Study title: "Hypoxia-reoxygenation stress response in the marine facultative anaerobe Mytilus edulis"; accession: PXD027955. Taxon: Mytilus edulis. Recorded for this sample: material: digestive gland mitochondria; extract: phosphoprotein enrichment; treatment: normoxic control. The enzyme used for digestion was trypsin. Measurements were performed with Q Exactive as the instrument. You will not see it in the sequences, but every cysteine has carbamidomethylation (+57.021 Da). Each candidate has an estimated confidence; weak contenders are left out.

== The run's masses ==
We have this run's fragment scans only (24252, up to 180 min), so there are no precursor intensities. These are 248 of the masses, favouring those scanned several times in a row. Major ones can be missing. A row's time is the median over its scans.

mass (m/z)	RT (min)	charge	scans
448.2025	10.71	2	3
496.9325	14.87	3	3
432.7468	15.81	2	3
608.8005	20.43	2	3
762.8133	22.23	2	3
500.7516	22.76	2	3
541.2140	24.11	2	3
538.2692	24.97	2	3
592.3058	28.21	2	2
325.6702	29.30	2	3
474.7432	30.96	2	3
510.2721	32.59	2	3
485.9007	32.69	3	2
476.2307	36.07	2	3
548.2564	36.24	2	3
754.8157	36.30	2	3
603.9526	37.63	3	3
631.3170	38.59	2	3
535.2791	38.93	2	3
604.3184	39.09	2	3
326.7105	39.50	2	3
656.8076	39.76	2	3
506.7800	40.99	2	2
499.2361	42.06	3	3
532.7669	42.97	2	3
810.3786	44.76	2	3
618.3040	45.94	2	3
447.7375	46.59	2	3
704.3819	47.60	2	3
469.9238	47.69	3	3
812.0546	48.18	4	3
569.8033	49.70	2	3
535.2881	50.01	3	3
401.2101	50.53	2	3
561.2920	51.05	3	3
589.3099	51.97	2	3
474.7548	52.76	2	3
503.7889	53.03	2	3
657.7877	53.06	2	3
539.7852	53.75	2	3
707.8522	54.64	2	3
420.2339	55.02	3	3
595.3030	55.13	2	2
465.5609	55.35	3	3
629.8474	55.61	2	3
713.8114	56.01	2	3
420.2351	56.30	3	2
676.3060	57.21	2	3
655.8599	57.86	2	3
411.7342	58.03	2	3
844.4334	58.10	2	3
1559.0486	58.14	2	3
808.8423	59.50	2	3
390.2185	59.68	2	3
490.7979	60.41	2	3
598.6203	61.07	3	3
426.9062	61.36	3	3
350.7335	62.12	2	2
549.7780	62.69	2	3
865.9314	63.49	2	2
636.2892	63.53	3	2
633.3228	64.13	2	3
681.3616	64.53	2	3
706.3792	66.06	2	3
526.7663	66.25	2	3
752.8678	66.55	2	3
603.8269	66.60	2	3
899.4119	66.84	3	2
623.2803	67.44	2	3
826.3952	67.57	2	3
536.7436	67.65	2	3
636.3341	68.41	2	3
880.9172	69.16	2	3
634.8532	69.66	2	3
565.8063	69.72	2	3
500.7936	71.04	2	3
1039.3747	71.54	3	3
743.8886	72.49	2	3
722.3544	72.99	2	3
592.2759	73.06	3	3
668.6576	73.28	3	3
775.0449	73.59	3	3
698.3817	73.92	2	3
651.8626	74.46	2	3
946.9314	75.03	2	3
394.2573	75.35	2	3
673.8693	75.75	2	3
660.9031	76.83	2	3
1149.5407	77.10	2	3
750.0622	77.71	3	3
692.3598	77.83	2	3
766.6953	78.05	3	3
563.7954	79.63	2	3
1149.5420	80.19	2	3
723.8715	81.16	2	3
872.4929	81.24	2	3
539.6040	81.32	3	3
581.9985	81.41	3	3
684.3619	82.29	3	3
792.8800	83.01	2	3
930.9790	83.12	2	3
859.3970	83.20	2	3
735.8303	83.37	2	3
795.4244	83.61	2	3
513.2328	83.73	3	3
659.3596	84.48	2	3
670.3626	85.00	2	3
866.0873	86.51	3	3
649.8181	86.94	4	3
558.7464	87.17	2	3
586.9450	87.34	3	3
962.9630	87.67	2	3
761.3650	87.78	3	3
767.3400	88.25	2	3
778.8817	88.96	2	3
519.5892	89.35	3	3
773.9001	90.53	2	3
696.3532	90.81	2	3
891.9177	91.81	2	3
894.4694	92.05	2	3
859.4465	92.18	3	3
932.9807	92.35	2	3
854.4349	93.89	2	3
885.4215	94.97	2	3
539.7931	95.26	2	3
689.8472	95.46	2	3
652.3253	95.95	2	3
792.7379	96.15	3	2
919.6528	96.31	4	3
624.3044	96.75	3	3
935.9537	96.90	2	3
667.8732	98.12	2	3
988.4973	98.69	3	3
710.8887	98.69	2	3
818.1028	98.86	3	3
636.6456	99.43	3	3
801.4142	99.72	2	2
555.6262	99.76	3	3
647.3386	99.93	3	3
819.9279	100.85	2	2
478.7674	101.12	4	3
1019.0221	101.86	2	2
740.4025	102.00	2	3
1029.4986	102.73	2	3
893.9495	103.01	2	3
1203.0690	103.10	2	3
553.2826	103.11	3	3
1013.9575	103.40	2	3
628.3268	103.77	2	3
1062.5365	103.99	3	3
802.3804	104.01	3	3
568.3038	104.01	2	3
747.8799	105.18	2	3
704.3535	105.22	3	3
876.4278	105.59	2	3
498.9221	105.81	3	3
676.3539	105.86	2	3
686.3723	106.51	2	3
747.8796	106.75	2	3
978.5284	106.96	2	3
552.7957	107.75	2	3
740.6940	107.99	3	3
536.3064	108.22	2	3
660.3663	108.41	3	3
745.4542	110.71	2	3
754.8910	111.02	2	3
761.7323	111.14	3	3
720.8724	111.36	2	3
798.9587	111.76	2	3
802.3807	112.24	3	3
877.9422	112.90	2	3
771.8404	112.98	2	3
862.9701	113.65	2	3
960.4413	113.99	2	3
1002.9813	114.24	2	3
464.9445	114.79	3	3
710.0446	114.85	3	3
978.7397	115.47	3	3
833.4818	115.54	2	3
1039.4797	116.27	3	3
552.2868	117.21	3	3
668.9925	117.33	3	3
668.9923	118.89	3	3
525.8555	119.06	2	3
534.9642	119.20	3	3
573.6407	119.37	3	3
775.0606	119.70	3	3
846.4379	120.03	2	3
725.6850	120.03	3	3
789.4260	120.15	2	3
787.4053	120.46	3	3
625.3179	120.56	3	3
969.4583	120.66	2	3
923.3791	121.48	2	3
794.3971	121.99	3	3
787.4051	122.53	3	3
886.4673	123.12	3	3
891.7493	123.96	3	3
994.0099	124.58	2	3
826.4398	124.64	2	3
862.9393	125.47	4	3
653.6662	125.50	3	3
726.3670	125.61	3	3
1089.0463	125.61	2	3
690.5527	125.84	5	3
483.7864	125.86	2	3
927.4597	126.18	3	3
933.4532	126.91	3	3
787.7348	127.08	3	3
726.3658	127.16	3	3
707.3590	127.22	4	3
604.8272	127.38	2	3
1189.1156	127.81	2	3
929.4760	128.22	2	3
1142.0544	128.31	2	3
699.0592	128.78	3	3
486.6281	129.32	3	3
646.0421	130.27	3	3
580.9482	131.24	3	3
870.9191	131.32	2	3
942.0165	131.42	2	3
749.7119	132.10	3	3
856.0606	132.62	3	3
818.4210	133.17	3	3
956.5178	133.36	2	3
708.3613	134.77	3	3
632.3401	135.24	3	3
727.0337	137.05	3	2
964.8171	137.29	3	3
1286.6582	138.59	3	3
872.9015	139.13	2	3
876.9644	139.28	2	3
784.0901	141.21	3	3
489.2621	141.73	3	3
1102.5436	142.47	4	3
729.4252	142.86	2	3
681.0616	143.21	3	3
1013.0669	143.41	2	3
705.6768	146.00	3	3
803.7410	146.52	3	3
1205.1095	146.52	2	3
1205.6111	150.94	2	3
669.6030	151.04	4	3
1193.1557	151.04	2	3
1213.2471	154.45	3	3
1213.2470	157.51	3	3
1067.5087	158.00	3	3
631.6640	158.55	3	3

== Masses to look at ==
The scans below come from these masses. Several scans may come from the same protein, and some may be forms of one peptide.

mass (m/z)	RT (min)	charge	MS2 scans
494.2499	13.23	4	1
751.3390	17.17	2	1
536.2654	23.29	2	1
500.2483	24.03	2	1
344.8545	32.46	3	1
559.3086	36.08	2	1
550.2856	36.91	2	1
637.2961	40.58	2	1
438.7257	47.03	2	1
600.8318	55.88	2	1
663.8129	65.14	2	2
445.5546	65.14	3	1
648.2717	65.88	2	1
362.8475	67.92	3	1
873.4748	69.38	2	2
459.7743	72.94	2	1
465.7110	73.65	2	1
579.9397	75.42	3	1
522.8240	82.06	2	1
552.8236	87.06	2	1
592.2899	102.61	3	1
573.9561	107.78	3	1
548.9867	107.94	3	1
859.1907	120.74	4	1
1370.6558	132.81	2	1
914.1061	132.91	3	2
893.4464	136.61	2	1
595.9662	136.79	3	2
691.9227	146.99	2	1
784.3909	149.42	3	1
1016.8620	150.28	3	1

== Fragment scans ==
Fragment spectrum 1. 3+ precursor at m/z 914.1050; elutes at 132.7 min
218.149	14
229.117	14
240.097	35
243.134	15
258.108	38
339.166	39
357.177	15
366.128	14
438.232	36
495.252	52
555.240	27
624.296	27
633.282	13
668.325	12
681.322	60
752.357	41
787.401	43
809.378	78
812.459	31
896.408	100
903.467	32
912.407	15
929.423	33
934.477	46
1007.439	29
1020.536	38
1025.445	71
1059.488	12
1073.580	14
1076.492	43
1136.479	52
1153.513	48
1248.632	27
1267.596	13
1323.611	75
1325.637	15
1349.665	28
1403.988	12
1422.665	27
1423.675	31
Best hit: EQVESLGGEFLEVGIQESGAGEGGYAK (0.99)
Source protein: proton-translocating NAD(P)(+) transhydrogenase (MEDL_67660, A0A8S3VMN0)
Interpreted peaks: 218.149 y2 | 229.117 int(VE) | 240.097 b2-H2O | 243.134 int(LE) | 258.108 b2 | 339.166 b3-H2O | 357.177 b3 | 438.232 y4 | 495.252 y5 | 555.240 b5-H2O | 624.296 y6 | 668.325 b6-H2O | 681.322 y7 | 752.357 y8 | 809.378 y9 | 896.408 y10 | 912.407 b9-NH3 | 929.423 b9 | 1007.439 y11-H2O | 1025.445 y11 | 1076.492 b10 | 1136.479 y12-NH3 | 1153.513 y12 | 1323.611 y14 | 1422.665 y15 | 1423.675 y15+i

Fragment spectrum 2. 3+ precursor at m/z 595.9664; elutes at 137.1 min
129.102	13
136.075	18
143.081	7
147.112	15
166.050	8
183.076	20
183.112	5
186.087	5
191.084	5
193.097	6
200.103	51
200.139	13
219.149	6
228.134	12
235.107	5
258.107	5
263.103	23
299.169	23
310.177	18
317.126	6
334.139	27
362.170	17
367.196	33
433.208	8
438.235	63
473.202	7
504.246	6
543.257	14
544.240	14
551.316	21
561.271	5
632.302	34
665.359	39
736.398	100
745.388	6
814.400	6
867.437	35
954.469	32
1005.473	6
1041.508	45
Best hit: AQVFDALSSMANIAGYK (0.99)
Source protein: proton-translocating NAD(P)(+) transhydrogenase (MEDL_67660, A0A8S3VMN0)
Interpreted peaks: 129.102 y1-H2O | 136.075 Y immonium | 147.112 y1 | 183.076 b2-NH3 | 186.087 int(AN) | 200.103 b2 | 200.139 int(QV-CO) | 228.134 int(QV) | 235.107 int(FD-CO) | 263.103 int(FD) | 299.169 b3 | 310.177 y2 | 317.126 int(MAN) | 334.139 int(FDA) | 362.170 int(VFD) | 367.196 y3 | 433.208 int(VFDA) | 438.235 y4 | 543.257 b5-H2O | 544.240 b5-NH3 | 551.316 y5 | 561.271 b5 | 632.302 b6 | 665.359 y6 | 736.398 y7 | 745.388 b7 | 814.400 b8-H2O | 867.437 y8 | 954.469 y9 | 1041.508 y10

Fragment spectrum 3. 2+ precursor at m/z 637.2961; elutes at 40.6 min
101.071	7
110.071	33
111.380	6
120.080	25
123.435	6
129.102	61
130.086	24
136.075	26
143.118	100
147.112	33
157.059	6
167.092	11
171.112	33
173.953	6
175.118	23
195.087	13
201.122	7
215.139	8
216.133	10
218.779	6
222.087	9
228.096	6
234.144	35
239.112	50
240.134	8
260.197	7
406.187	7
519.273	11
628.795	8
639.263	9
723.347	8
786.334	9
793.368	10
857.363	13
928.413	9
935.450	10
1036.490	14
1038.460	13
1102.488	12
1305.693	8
Best hit: AVSSAAFM[+15.9949]EESK at M+1 (0.99)
Source protein: General vesicular transport factor p115 (MEDL_51634, A0A8S3U061)
Interpreted peaks: 120.080 F immonium | 129.102 y1-H2O | 130.086 y1-NH3 | 143.118 a2 | 147.112 y1 | 171.112 b2 | 216.133 y2-H2O | 234.144 y2 | 240.134 b3-H2O | 639.263 y5 | 786.334 y6 | 793.368 y7-CH4SO | 857.363 y7 | 928.413 y8

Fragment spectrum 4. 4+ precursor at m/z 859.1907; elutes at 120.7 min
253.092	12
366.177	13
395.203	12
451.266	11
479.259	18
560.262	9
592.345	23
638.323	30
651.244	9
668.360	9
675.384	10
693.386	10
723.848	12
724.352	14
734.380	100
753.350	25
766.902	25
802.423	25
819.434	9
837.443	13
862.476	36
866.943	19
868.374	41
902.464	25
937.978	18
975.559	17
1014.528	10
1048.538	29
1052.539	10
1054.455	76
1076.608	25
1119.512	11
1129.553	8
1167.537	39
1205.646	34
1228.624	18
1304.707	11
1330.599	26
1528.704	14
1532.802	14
Best hit: AM[+15.9949]VDAM[+15.9949]KPGSVIVDLAAEAGGNVETIKPGELYR (0.90)
Source protein: proton-translocating NAD(P)(+) transhydrogenase (MEDL_67660, A0A8S3VMN0)
Interpreted peaks: 451.266 y3 | 560.262 b11(2+) | 651.244 b6 | 723.848 b14(2+) | 724.352 b14(2+)+i | 734.380 y6 | 766.902 y14(2+) | 802.423 y15(2+) | 862.476 y7 | 866.943 y16(2+) | 902.464 y17(2+) | 937.978 y18(2+) | 975.559 y8 | 1076.608 y9 | 1119.512 b11 | 1205.646 y10 | 1304.707 y11 | 1532.802 y14

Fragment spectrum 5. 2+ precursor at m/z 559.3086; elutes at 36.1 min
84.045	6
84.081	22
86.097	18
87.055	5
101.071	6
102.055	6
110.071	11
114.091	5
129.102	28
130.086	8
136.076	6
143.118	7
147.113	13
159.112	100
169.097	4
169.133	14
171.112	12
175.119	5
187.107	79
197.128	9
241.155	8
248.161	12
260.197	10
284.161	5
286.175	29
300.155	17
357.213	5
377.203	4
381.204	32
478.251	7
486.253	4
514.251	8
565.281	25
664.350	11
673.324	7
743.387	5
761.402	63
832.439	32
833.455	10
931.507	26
Best hit: SVVAPVSTETK (0.99)
Source protein: PCME (MEDL_7284, A0A8S3QC97)
Interpreted peaks: 84.045 E-H2O immonium | 84.081 K-NH3 immonium | 102.055 E immonium | 129.102 y1-H2O | 130.086 y1-NH3 | 143.118 int(VA-CO) | 147.113 y1 | 159.112 a2 | 169.097 b2-H2O | 169.133 int(PV-CO) | 171.112 int(VA) | 187.107 b2 | 197.128 int(PV) | 248.161 y2 | 284.161 int(PVS) | 286.175 b3 | 357.213 b4 | 377.203 y3 | 381.204 y7(2+) | 478.251 y4 | 514.251 int(PVSTE) | 565.281 y5 | 664.350 y6 | 743.387 y7-H2O | 761.402 y7 | 832.439 y8 | 931.507 y9

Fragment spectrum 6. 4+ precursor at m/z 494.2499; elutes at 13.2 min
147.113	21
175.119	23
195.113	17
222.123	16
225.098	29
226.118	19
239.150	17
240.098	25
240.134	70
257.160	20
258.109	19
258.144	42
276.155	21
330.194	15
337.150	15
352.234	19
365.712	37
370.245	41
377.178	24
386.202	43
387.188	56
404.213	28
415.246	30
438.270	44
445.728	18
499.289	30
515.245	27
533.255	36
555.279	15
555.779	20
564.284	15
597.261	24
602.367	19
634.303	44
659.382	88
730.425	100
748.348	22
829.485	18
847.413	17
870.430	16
Best hit: KQIEQENKEVNTEQEK (0.99)
Source protein: CRYAB (MEDL_63267, A0A8S3VBZ7)
Interpreted peaks: 147.113 y1 | 239.150 b2-H2O | 240.098 int(EQ-H2O) | 240.134 b2-NH3 | 257.160 b2 | 258.109 int(EQ) | 258.144 y2-H2O | 276.155 y2 | 352.234 b3-H2O | 370.245 b3 | 386.202 y3-H2O | 387.188 y3-NH3 | 404.213 y3 | 499.289 b4 | 515.245 y4-H2O | 533.255 y4 | 555.279 b9-H2O(2+) | 555.779 b9-NH3(2+) | 564.284 b9(2+) | 634.303 y5 | 748.348 y6 | 847.413 y7 | 870.430 b7

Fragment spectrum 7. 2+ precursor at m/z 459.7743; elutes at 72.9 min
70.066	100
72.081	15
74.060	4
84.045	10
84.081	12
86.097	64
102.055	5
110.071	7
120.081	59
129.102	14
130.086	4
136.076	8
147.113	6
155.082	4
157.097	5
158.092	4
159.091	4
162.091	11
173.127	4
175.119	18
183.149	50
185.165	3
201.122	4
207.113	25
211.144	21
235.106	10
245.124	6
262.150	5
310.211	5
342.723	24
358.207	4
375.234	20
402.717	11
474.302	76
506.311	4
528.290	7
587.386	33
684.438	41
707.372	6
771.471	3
Best hit: FSPIVLSR (0.99)
Source protein: PCME (MEDL_7284, A0A8S3QC97)
Interpreted peaks: 70.066 P immonium | 72.081 V immonium | 86.097 L/I immonium | 120.081 F immonium | 158.092 y1-NH3 | 173.127 int(LS-CO) | 175.119 y1 | 183.149 int(PI-CO) | 201.122 int(LS) | 207.113 a2 | 211.144 int(PI) | 235.106 b2 | 245.124 y2-NH3 | 262.150 y2 | 310.211 int(PIV) | 342.723 y6(2+) | 358.207 y3-NH3 | 375.234 y3 | 474.302 y4 | 587.386 y5 | 684.438 y6 | 771.471 y7

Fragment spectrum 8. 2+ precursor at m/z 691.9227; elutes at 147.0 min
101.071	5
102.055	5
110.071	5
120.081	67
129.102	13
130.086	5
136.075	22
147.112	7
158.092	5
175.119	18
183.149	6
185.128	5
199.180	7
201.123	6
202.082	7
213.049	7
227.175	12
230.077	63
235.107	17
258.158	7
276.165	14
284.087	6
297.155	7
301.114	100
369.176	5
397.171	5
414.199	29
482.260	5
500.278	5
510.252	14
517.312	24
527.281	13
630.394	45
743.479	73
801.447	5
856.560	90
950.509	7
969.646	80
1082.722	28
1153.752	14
Best hit: NDALLLLIQLTR (0.99)
Source protein: General vesicular transport factor p115 (MEDL_51634, A0A8S3U061)
Interpreted peaks: 101.071 Q immonium | 158.092 y1-NH3 | 175.119 y1 | 185.128 int(AL) | 199.180 int(LL-CO) | 202.082 a2 | 213.049 b2-NH3 | 227.175 int(LL) | 230.077 b2 | 258.158 y2-H2O | 276.165 y2 | 284.087 b3-NH3 | 301.114 b3 | 397.171 b4-NH3 | 414.199 b4 | 500.278 y4-NH3 | 510.252 b5-NH3 | 517.312 y4 | 527.281 b5 | 630.394 y5 | 743.479 y6 | 856.560 y7 | 969.646 y8 | 1082.722 y9 | 1153.752 y10

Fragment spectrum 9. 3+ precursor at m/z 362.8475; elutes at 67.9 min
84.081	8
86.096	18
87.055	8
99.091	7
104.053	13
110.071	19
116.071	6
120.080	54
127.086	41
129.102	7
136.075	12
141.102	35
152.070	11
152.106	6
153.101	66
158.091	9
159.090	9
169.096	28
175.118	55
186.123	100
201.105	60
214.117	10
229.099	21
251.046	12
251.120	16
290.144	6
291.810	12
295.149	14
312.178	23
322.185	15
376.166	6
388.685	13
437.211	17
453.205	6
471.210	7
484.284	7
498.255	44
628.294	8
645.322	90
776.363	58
Best hit: NVPMFWHR (0.99)
Source protein: CRYAB (MEDL_63267, A0A8S3VBZ7)
Interpreted peaks: 87.055 a1 | 104.053 M immonium | 110.071 H immonium | 120.080 F immonium | 158.091 y1-NH3 | 159.090 W immonium | 175.118 y1 | 186.123 a2 | 201.105 int(PM-CO) | 214.117 b2 | 229.099 int(PM) | 291.810 y6(3+) | 295.149 y2-NH3 | 312.178 y2 | 376.166 int(PMF) | 388.685 y5(2+) | 437.211 y6(2+) | 471.210 int(FWH) | 498.255 y3 | 628.294 y4-NH3 | 645.322 y4 | 776.363 y5

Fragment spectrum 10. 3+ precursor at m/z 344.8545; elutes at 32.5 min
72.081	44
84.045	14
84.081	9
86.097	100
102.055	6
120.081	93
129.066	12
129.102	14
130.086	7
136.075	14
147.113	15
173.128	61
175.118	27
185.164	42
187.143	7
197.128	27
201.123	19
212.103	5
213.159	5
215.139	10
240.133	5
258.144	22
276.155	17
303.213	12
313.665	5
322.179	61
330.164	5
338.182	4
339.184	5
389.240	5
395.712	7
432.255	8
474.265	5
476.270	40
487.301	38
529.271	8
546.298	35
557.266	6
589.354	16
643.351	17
Best hit: EIFPNEKR (0.99)
Source protein: proton-translocating NAD(P)(+) transhydrogenase (MEDL_67660, A0A8S3VMN0)
Interpreted peaks: 84.045 E-H2O immonium | 84.081 K-NH3 immonium | 86.097 L/I immonium | 102.055 a1 | 120.081 F immonium | 175.118 y1 | 212.103 int(PN) | 215.139 a2 | 240.133 int(EK-H2O) | 258.144 int(EK) | 303.213 y2 | 313.665 y5-NH3(2+) | 322.179 y5(2+) | 395.712 y6(2+) | 432.255 y3 | 529.271 y4-NH3 | 546.298 y4 | 643.351 y5

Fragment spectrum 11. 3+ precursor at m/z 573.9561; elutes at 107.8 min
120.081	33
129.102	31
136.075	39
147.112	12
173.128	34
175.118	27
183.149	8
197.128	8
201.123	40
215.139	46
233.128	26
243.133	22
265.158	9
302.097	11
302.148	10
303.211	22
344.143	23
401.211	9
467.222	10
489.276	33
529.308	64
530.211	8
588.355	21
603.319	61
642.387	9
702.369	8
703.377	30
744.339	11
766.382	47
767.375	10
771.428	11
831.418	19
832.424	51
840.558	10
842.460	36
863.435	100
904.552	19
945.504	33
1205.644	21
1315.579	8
Best hit: LTADDLDLPYNSLNR (0.99)
Source protein: Uncharacterized protein (MEDL_60639, A0A8S3UTK3)
Interpreted peaks: 136.075 Y immonium | 175.118 y1 | 197.128 b2-H2O | 215.139 b2 | 302.097 int(ADD) | 344.143 int(DDL) | 489.276 y4 | 603.319 y5 | 744.339 b7 | 766.382 y6 | 863.435 y7

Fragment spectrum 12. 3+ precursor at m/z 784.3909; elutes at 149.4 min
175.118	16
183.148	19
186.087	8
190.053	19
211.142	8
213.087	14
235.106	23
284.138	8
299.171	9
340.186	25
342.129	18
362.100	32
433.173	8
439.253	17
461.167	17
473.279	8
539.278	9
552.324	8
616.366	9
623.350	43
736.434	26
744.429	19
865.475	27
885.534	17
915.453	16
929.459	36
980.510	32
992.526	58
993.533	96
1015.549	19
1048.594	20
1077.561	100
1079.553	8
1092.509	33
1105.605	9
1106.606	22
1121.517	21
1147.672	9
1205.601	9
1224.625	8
Best hit: ATPIEVLCENFPDELATYLR (0.90)
Source protein: non-specific serine/threonine protein kinase (MEDL_5846, A0A8S3Q2D1)
Interpreted peaks: 175.118 y1 | 340.186 int(PIE) | 342.129 int(PDE) | 439.253 int(PIEV) | 539.278 y9(2+) | 623.350 y5 | 736.434 y6 | 865.475 y7 | 980.510 y8 | 1077.561 y9 | 1224.625 y10

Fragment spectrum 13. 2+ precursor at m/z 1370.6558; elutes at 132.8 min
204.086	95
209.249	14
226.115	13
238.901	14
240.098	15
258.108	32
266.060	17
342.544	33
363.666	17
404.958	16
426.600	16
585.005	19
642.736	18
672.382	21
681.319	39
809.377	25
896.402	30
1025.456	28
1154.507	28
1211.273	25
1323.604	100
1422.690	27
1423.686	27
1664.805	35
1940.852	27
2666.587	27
The same neutral mass as scan 1, in a different charge state and at about the same time. Recurring here: that scan's b2, y7, y9, y10, y11, y14 and y15.
Best hit: EQVESLGGEFLEVGIQESGAGEGGYAK (0.90)
Source protein: proton-translocating NAD(P)(+) transhydrogenase (MEDL_67660, A0A8S3VMN0)
Interpreted peaks: 240.098 b2-H2O | 258.108 b2 | 681.319 y7 | 809.377 y9 | 896.402 y10 | 1025.456 y11 | 1323.604 y14 | 1422.690 y15 | 1423.686 y15+i | 1664.805 y17

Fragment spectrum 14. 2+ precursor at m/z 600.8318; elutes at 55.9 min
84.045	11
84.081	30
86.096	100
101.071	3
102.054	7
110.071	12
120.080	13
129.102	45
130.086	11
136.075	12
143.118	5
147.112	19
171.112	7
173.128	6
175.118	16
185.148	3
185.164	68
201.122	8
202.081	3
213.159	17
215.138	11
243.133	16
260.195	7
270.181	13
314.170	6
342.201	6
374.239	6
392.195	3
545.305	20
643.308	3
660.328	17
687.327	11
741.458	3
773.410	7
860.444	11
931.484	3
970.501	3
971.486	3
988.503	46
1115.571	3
Best hit: VIGASIDGNNIK (0.99)
Source protein: Dihydrolipoyl dehydrogenase (MEDL_52806, A0A8S3UE98)
Interpreted peaks: 84.081 K-NH3 immonium | 86.096 L/I immonium | 129.102 y1-H2O | 130.086 y1-NH3 | 143.118 int(IG-CO) | 147.112 y1 | 171.112 int(IG) | 173.128 int(SI-CO) | 185.164 a2 | 201.122 int(SI) | 213.159 b2 | 260.195 y2 | 270.181 b3 | 374.239 y3 | 545.305 y5 | 643.308 y6-NH3 | 660.328 y6 | 773.410 y7 | 860.444 y8 | 931.484 y9 | 970.501 y10-H2O | 971.486 y10-NH3 | 988.503 y10

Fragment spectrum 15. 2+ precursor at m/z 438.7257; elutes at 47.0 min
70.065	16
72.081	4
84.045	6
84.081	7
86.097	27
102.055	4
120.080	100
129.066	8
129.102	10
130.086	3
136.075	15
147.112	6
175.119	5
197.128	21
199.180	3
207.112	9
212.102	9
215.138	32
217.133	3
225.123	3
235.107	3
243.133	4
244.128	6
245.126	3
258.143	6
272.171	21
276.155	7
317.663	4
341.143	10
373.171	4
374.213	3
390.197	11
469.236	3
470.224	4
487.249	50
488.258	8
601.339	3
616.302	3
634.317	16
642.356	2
Compared with scan 10, the neutral mass is about 156.10 Da lighter. Shifted by that mass, divided by the ion's charge: scan 10's y2 to 147.112 (y1 here), y3 to 276.155 (y2 here), y5(2+) to 244.128 (y4(2+) here), y6(2+) to 317.663 (y5(2+) here).
Best hit: EIFPNEK (0.99)
Source protein: proton-translocating NAD(P)(+) transhydrogenase (MEDL_67660, A0A8S3VMN0)
Interpreted peaks: 70.065 P immonium | 84.045 E-H2O immonium | 84.081 K-NH3 immonium | 86.097 L/I immonium | 102.055 a1 | 120.080 F immonium | 129.102 y1-H2O | 130.086 y1-NH3 | 147.112 y1 | 212.102 int(PN) | 215.138 a2 | 217.133 int(FP-CO) | 225.123 b2-H2O | 243.133 b2 | 244.128 y4(2+) | 245.126 int(FP) | 258.143 y2-H2O | 276.155 y2 | 317.663 y5(2+) | 341.143 int(PNE) | 373.171 y3-NH3 | 390.197 b3 | 469.236 y4-H2O | 470.224 y4-NH3 | 487.249 b4 | 616.302 y5-H2O | 634.317 y5

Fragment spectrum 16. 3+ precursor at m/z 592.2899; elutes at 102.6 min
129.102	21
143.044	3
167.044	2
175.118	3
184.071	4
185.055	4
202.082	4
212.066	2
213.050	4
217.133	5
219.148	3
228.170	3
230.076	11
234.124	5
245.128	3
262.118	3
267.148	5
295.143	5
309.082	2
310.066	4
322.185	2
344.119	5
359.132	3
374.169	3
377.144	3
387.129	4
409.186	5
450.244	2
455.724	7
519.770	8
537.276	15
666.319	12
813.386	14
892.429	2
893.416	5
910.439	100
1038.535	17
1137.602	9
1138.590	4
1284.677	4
Best hit: NDNFFVKPFESQFR (0.99)
Source protein: CRYAB (MEDL_63267, A0A8S3VBZ7)
Interpreted peaks: 175.118 y1 | 202.082 a2 | 212.066 b2-H2O | 213.050 b2-NH3 | 217.133 int(PF-CO) | 228.170 int(VK) | 230.076 b2 | 234.124 int(NF-CO) | 245.128 int(PF) | 262.118 int(NF) | 267.148 int(FF-CO) | 295.143 int(FF) | 322.185 y2 | 344.119 b3 | 374.169 int(PFE) | 377.144 int(DNF) | 409.186 int(NFF) | 450.244 y3 | 455.724 y7(2+) | 519.770 y8(2+) | 537.276 y4 | 666.319 y5 | 813.386 y6 | 892.429 y7-H2O | 893.416 y7-NH3 | 910.439 y7 | 1038.535 y8 | 1137.602 y9 | 1284.677 y10

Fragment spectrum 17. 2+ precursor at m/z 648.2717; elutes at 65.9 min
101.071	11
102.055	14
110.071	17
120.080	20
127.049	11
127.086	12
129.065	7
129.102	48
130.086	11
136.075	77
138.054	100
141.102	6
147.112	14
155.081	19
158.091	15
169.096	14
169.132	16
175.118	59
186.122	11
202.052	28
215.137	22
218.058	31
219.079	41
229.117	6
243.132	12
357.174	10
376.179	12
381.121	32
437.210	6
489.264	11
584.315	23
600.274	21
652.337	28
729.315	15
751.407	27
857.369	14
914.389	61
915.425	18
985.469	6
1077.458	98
Best hit: AM[+15.9949]YGQEYFDR (0.99)
Source protein: PCME (MEDL_7284, A0A8S3QC97)
Interpreted peaks: 101.071 Q immonium | 102.055 E immonium | 120.080 F immonium | 136.075 Y immonium | 155.081 b2-CH4SO | 158.091 y1-NH3 | 175.118 y1 | 219.079 b2 | 437.210 y3 | 600.274 y4 | 729.315 y5 | 857.369 y6 | 914.389 y7 | 1077.458 y8

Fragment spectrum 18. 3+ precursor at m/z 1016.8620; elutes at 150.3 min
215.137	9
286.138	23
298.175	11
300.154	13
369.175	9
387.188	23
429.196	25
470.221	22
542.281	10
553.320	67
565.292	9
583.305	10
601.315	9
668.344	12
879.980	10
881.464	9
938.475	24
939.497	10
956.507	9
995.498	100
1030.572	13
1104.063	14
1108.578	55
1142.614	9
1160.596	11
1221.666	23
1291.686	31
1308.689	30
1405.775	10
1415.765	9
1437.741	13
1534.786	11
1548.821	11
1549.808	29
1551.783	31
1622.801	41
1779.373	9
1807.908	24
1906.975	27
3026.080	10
Best hit: GDITTLEIDAIVNAANESLLGGGGVDGAIHR (0.99)
Source protein: MACROD (MEDL_42945, A0A8S3TII8)
Interpreted peaks: 215.137 int(IT) | 286.138 b3 | 300.154 int(IDA) | 369.175 b4-H2O | 387.188 b4 | 429.196 int(EIDA) | 470.221 b5-H2O | 553.320 y5 | 583.305 b6-H2O | 601.315 b6 | 668.344 y6 | 881.464 y9 | 938.475 y10 | 995.498 y11 | 1108.578 y12 | 1142.614 b11 | 1221.666 y13 | 1291.686 y14-NH3 | 1308.689 y14 | 1437.741 y15 | 1534.786 y16-NH3 | 1551.783 y16 | 1622.801 y17 | 1807.908 y19 | 1906.975 y20

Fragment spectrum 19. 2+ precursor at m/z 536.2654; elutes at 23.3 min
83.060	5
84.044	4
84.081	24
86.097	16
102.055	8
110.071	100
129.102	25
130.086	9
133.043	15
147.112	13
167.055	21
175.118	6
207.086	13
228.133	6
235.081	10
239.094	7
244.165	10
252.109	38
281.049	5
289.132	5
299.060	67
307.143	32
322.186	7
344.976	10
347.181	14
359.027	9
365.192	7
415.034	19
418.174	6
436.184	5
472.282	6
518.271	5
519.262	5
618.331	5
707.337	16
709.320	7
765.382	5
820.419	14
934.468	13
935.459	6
Best hit: HNLSPQGYR (0.50)
Source protein: YqaJ viral recombinase domain-containing protein (MEDL_43760, A0A8S3TKU0), if the peptide is right
Interpreted peaks: 84.044 Q-NH3 immonium | 86.097 L/I immonium | 110.071 H immonium | 175.118 y1 | 235.081 b2-NH3 | 252.109 b2 | 347.181 b3-H2O | 365.192 b3 | 707.337 y6 | 820.419 y7 | 934.468 y8

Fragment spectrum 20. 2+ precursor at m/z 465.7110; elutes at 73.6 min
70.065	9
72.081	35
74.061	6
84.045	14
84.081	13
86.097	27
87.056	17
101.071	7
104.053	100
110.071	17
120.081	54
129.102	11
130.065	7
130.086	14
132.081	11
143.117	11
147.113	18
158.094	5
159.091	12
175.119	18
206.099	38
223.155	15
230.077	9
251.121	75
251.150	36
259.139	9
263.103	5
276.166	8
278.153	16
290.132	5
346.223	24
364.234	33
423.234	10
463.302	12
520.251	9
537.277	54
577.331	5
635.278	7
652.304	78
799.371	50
Best hit: MFDNFTR (0.99)
Source protein: CRYAB (MEDL_63267, A0A8S3VBZ7)
Interpreted peaks: 74.061 T immonium | 87.056 N immonium | 104.053 M immonium | 120.081 F immonium | 158.094 y1-NH3 | 175.119 y1 | 230.077 int(DN) | 251.121 a2 | 259.139 y2-NH3 | 263.103 int(FD) | 276.166 y2 | 423.234 y3 | 520.251 y4-NH3 | 537.277 y4 | 635.278 y5-NH3 | 652.304 y5 | 799.371 y6

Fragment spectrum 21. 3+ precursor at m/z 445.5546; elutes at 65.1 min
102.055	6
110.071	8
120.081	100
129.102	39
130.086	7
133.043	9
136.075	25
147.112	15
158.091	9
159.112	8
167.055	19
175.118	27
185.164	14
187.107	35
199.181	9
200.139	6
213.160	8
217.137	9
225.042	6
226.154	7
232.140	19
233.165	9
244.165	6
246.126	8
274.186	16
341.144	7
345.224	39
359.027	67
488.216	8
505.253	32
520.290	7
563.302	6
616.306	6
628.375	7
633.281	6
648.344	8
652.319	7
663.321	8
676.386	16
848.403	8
Best hit: DVKPENFCIGR (0.99)
Source protein: non-specific serine/threonine protein kinase (MEDL_5846, A0A8S3Q2D1)
Interpreted peaks: 102.055 E immonium | 120.081 F immonium | 133.043 C(cam) immonium | 158.091 y1-NH3 | 175.118 y1 | 187.107 a2 | 226.154 int(KP) | 232.140 y2 | 341.144 int(PEN) | 345.224 y3 | 488.216 y8-NH3(2+) | 505.253 y4 | 652.319 y5

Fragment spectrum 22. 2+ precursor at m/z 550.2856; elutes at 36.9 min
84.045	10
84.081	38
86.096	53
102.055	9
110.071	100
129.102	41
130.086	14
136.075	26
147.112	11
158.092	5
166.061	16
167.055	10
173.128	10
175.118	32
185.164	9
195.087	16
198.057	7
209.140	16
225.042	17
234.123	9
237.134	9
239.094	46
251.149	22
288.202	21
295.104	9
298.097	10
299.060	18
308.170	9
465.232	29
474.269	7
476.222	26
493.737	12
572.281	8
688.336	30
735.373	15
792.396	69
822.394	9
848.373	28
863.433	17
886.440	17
Best hit: IGHGNFGEIR (0.99)
Source protein: non-specific serine/threonine protein kinase (MEDL_5846, A0A8S3Q2D1)
Interpreted peaks: 84.045 E-H2O immonium | 86.096 L/I immonium | 102.055 E immonium | 110.071 H immonium | 158.092 y1-NH3 | 175.118 y1 | 195.087 int(GH) | 288.202 y2 | 308.170 b3 | 465.232 y8(2+) | 474.269 y4 | 493.737 y9(2+) | 735.373 y6 | 792.396 y7

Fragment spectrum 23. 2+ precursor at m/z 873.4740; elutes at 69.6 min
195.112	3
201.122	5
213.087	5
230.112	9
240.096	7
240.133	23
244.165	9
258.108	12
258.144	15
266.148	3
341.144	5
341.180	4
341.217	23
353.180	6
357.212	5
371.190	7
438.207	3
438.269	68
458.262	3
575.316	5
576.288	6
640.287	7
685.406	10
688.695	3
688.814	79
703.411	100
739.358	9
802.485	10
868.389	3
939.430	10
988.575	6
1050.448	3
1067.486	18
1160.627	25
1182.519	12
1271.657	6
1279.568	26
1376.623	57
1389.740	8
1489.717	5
Best hit: GSIVTQN[+0.9840]GSVVPPAPPPK (0.98)
Source protein: proton-translocating NAD(P)(+) transhydrogenase (MEDL_67660, A0A8S3VMN0)
Interpreted peaks: 195.112 int(PP) | 201.122 int(SI) | 230.112 int(TQ) | 240.133 b3-H2O | 244.165 y2 | 258.144 b3 | 266.148 int(PPA) | 341.217 y3 | 357.212 b4 | 438.269 y4 | 458.262 b5 | 703.411 y7 | 802.485 y8 | 988.575 y10 | 1160.627 y12 | 1271.657 y13-NH3 | 1389.740 y14

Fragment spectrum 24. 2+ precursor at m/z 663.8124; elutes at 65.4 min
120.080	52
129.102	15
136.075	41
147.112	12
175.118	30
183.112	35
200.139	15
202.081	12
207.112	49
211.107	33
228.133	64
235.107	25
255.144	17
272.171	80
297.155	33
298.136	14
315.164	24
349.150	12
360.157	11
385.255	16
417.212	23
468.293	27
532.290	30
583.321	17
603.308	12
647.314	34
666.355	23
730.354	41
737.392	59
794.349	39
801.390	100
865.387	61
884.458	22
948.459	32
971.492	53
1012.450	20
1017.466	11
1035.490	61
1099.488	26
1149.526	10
Best hit: LNSFAM[+15.9949]DM[+15.9949]IPR (0.99)
Source protein: proton-translocating NAD(P)(+) transhydrogenase (MEDL_67660, A0A8S3VMN0)
Interpreted peaks: 120.080 F immonium | 175.118 y1 | 200.139 a2 | 202.081 int(NS) | 207.112 int(SF-CO) | 211.107 b2-NH3 | 228.133 b2 | 235.107 int(SF) | 255.144 y2-NH3 | 272.171 y2 | 297.155 b3-H2O | 298.136 b3-NH3 | 315.164 b3 | 349.150 int(NSF) | 385.255 y3 | 468.293 y4-CH4SO | 532.290 y4 | 583.321 y5-CH4SO | 647.314 y5 | 730.354 y6-CH4SO | 794.349 y6 | 801.390 y7-CH4SO | 865.387 y7 | 948.459 y8-CH4SO | 1012.450 y8 | 1035.490 y9-CH4SO | 1099.488 y9 | 1149.526 y10-CH4SO

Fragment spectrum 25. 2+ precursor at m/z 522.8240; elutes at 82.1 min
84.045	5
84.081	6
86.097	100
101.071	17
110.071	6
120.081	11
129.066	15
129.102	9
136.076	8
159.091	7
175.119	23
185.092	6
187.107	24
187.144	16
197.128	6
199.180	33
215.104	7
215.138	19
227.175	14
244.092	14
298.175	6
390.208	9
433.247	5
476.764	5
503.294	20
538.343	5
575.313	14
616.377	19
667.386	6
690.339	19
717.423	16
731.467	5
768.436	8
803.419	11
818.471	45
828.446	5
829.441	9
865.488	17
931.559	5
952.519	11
Best hit: LLTTLLTNR (0.99)
Source protein: General vesicular transport factor p115 (MEDL_51634, A0A8S3U061)
Interpreted peaks: 86.097 L/I immonium | 175.119 y1 | 187.144 int(LT-CO) | 197.128 int(LT-H2O) | 199.180 a2 | 215.138 int(LT) | 227.175 b2 | 390.208 y3 | 503.294 y4 | 616.377 y5 | 717.423 y6 | 818.471 y7 | 931.559 y8

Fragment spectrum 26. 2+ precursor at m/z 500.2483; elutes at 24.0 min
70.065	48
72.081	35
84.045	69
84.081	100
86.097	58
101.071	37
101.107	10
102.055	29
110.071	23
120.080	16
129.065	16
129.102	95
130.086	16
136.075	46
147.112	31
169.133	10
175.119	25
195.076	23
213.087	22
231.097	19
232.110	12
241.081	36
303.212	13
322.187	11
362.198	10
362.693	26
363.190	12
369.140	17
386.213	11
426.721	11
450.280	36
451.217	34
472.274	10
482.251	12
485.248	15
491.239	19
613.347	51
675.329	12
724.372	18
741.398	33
Best hit: EEQYFKR (0.99)
Source protein: Ig-like domain-containing protein (MEDL_24569, A0A8S3RWF3)
Interpreted peaks: 84.045 E-H2O immonium | 84.081 K-NH3 immonium | 101.071 Q immonium | 101.107 K immonium | 102.055 a1 | 120.080 F immonium | 136.075 Y immonium | 175.119 y1 | 231.097 a2 | 241.081 b2-H2O | 303.212 y2 | 362.693 y5-NH3(2+) | 369.140 b3-H2O | 426.721 y6-H2O(2+) | 450.280 y3 | 491.239 precursor-H2O(2+) | 613.347 y4 | 724.372 y5-NH3 | 741.398 y5

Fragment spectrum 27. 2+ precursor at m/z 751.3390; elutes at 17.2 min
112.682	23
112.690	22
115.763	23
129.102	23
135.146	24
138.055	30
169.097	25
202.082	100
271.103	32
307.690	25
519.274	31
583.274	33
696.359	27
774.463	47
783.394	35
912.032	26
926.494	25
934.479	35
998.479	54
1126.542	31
Best hit: NSSSQTNSITM[+15.9949]TSK (0.90)
Source protein: GPR139 (MEDL_64459, A0A8S3V6C1)
Interpreted peaks: 129.102 y1-H2O | 202.082 b2 | 271.103 b3-H2O | 519.274 y5-CH4SO | 583.274 y5 | 696.359 y6 | 783.394 y7 | 934.479 y9-CH4SO | 998.479 y9 | 1126.542 y10

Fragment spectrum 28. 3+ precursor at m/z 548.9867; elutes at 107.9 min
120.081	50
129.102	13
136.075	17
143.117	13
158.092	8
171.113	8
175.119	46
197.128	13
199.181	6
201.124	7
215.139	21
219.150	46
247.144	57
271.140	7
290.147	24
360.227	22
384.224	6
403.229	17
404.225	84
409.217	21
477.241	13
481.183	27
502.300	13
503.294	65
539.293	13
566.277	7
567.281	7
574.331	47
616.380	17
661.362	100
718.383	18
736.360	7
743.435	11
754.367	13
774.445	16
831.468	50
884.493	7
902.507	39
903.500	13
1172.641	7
Best hit: VFIIGGGVAGLSAVGTAR (0.99)
Source protein: proton-translocating NAD(P)(+) transhydrogenase (MEDL_67660, A0A8S3VMN0)
Interpreted peaks: 120.081 F immonium | 143.117 int(IG-CO) | 158.092 y1-NH3 | 171.113 int(IG) | 175.119 y1 | 201.124 int(LS) | 219.150 a2 | 247.144 b2 | 271.140 int(GGGV) | 360.227 b3 | 404.225 y4 | 503.294 y5 | 574.331 y6 | 661.362 y7 | 774.445 y8 | 831.468 y9 | 884.493 y10-H2O | 902.507 y10 | 1172.641 y14

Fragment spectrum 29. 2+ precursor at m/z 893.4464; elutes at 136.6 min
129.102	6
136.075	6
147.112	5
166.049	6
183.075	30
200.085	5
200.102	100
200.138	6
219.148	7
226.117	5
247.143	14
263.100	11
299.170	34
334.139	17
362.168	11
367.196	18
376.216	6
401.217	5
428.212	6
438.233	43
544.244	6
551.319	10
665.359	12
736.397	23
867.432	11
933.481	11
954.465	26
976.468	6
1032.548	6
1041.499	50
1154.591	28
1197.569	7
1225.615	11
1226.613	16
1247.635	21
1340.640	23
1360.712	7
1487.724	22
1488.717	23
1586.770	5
The same neutral mass as scan 2, in a different charge state and at about the same time. Recurring here: that scan's y3, y4, y5, y6, y7, y8, y9 and y10.
Best hit: AQVFDALSSMANIAGYK (0.99)
Source protein: proton-translocating NAD(P)(+) transhydrogenase (MEDL_67660, A0A8S3VMN0)
Interpreted peaks: 129.102 y1-H2O | 136.075 Y immonium | 147.112 y1 | 183.075 b2-NH3 | 200.102 b2 | 219.148 int(VF-CO) | 247.143 int(VF) | 263.100 int(FD) | 299.170 b3 | 334.139 int(FDA) | 362.168 int(VFD) | 367.196 y3 | 438.233 y4 | 544.244 b5-NH3 | 551.319 y5 | 665.359 y6 | 736.397 y7 | 867.432 y8 | 954.465 y9 | 1041.499 y10 | 1154.591 y11 | 1225.615 y12 | 1226.613 y12+i | 1340.640 y13 | 1487.724 y14 | 1488.717 y14+i | 1586.770 y15

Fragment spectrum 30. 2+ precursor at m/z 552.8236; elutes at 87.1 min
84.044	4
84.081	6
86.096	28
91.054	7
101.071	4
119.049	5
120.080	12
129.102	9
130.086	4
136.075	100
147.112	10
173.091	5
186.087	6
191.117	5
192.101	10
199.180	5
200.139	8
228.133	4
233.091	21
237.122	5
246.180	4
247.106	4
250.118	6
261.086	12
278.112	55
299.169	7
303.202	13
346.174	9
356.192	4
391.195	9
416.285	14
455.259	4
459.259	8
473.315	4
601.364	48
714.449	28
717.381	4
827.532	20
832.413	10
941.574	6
Best hit: YNLIGQLGVK (0.99)
Source protein: Uncharacterized protein (MEDL_60639, A0A8S3UTK3)
Interpreted peaks: 84.044 Q-NH3 immonium | 84.081 K-NH3 immonium | 86.096 L/I immonium | 101.071 Q immonium | 129.102 y1-H2O | 130.086 y1-NH3 | 136.075 Y immonium | 147.112 y1 | 186.087 int(GQ) | 200.139 int(NL-CO) | 228.133 int(NL) | 246.180 y2 | 250.118 a2 | 261.086 b2-NH3 | 278.112 b2 | 299.169 int(IGQ) | 303.202 y3 | 356.192 int(GQLG) | 391.195 b3 | 416.285 y4 | 601.364 y6 | 714.449 y7 | 827.532 y8 | 941.574 y9

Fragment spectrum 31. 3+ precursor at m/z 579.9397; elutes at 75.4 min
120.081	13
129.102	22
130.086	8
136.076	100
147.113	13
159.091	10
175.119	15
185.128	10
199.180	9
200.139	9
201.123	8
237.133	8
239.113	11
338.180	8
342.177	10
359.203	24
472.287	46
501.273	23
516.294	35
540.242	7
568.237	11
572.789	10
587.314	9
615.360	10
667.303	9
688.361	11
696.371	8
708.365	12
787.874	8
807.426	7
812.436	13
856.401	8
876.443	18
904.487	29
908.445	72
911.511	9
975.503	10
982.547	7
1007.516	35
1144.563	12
Best hit: YN[+0.9840]DVTHVGYTDLPSR (0.95)
Source protein: proton-translocating NAD(P)(+) transhydrogenase (MEDL_67660, A0A8S3VMN0)
Interpreted peaks: 136.076 Y immonium | 175.119 y1 | 201.123 int(VT) | 237.133 int(HV) | 239.113 int(TH) | 338.180 int(VTH) | 342.177 y3-NH3 | 359.203 y3 | 472.287 y4 | 572.789 y10(2+) | 587.314 y5 | 688.361 y6 | 787.874 y14(2+) | 908.445 y8 | 1007.516 y9 | 1144.563 y10

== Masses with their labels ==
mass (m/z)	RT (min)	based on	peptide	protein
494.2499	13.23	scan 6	KQIEQENKEVNTEQEK	CRYAB (A0A8S3VBZ7)
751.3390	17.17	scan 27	NSSSQTNSITM[+15.9949]TSK	GPR139 (A0A8S3V6C1)
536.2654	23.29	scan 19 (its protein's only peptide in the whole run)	HNLSPQGYR (uncertain)	YqaJ viral recombinase domain-containing protein (A0A8S3TKU0), if the peptide is right (rests on one peptide)
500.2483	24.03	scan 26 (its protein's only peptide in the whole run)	EEQYFKR	Ig-like domain-containing protein (A0A8S3RWF3) (rests on one peptide)
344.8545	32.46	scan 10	EIFPNEKR	proton-translocating NAD(P)(+) transhydrogenase (A0A8S3VMN0)
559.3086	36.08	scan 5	SVVAPVSTETK	PCME (A0A8S3QC97)
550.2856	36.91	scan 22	IGHGNFGEIR	non-specific serine/threonine protein kinase (A0A8S3Q2D1)
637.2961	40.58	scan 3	AVSSAAFM[+15.9949]EESK at M+1	General vesicular transport factor p115 (A0A8S3U061)
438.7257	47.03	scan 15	EIFPNEK	proton-translocating NAD(P)(+) transhydrogenase (A0A8S3VMN0)
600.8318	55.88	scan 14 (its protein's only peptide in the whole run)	VIGASIDGNNIK	Dihydrolipoyl dehydrogenase (A0A8S3UE98) (rests on one peptide)
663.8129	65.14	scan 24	LNSFAM[+15.9949]DM[+15.9949]IPR	proton-translocating NAD(P)(+) transhydrogenase (A0A8S3VMN0)
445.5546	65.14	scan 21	DVKPENFCIGR	non-specific serine/threonine protein kinase (A0A8S3Q2D1)
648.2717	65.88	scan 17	AM[+15.9949]YGQEYFDR	PCME (A0A8S3QC97)
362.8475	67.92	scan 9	NVPMFWHR	CRYAB (A0A8S3VBZ7)
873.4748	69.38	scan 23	GSIVTQN[+0.9840]GSVVPPAPPPK	proton-translocating NAD(P)(+) transhydrogenase (A0A8S3VMN0)
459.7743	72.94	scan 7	FSPIVLSR	PCME (A0A8S3QC97)
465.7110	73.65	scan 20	MFDNFTR	CRYAB (A0A8S3VBZ7)
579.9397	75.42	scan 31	YN[+0.9840]DVTHVGYTDLPSR	proton-translocating NAD(P)(+) transhydrogenase (A0A8S3VMN0)
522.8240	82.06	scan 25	LLTTLLTNR	General vesicular transport factor p115 (A0A8S3U061)
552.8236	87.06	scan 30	YNLIGQLGVK	Uncharacterized protein (A0A8S3UTK3)
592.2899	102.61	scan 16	NDNFFVKPFESQFR	CRYAB (A0A8S3VBZ7)
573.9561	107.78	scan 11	LTADDLDLPYNSLNR	Uncharacterized protein (A0A8S3UTK3)
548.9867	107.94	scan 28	VFIIGGGVAGLSAVGTAR	proton-translocating NAD(P)(+) transhydrogenase (A0A8S3VMN0)
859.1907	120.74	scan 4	AM[+15.9949]VDAM[+15.9949]KPGSVIVDLAAEAGGNVETIKPGELYR	proton-translocating NAD(P)(+) transhydrogenase (A0A8S3VMN0)
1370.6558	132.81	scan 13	EQVESLGGEFLEVGIQESGAGEGGYAK	proton-translocating NAD(P)(+) transhydrogenase (A0A8S3VMN0)
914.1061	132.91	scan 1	EQVESLGGEFLEVGIQESGAGEGGYAK	proton-translocating NAD(P)(+) transhydrogenase (A0A8S3VMN0)
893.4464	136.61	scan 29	AQVFDALSSMANIAGYK	proton-translocating NAD(P)(+) transhydrogenase (A0A8S3VMN0)
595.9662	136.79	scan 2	AQVFDALSSMANIAGYK	proton-translocating NAD(P)(+) transhydrogenase (A0A8S3VMN0)
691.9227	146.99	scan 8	NDALLLLIQLTR	General vesicular transport factor p115 (A0A8S3U061)
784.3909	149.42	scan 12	ATPIEVLCENFPDELATYLR	non-specific serine/threonine protein kinase (A0A8S3Q2D1)
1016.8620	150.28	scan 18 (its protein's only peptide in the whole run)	GDITTLEIDAIVNAANESLLGGGGVDGAIHR	MACROD (A0A8S3TII8) (rests on one peptide)

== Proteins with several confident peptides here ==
- Scans 1, 2, 4, 10, 13, 15, 23, 24, 28, 29 and 31: 9 peptides of proton-translocating NAD(P)(+) transhydrogenase (MEDL_67660, A0A8S3VMN0). These scans cover residues 59-66, 161-171, 175-191, 219-236, 253-279, 324-371 and 408-425 of its 665 residues.
- Scans 3, 8 and 25: 3 peptides of General vesicular transport factor p115 (MEDL_51634, A0A8S3U061). These scans cover residues 107-115, 146-157 and 592-603 of its 884 residues.
- Scans 5, 7 and 17: 3 peptides of PCME (MEDL_7284, A0A8S3QC97). These scans cover residues 293-303 and 438-455 of its 547 residues.
- Scans 6, 9, 16 and 20: 4 peptides of CRYAB (MEDL_63267, A0A8S3VBZ7). These scans cover residues 26-33, 42-55, 60-66 and 189-204 of its 208 residues.
- Scans 11 and 30: 2 peptides of Uncharacterized protein (MEDL_60639, A0A8S3UTK3). These scans cover residues 201-215 and 224-233 of its 432 residues.
- Scans 12, 21 and 22: 3 peptides of non-specific serine/threonine protein kinase (MEDL_5846, A0A8S3Q2D1). These scans cover residues 52-61, 165-175 and 273-292 of its 444 residues.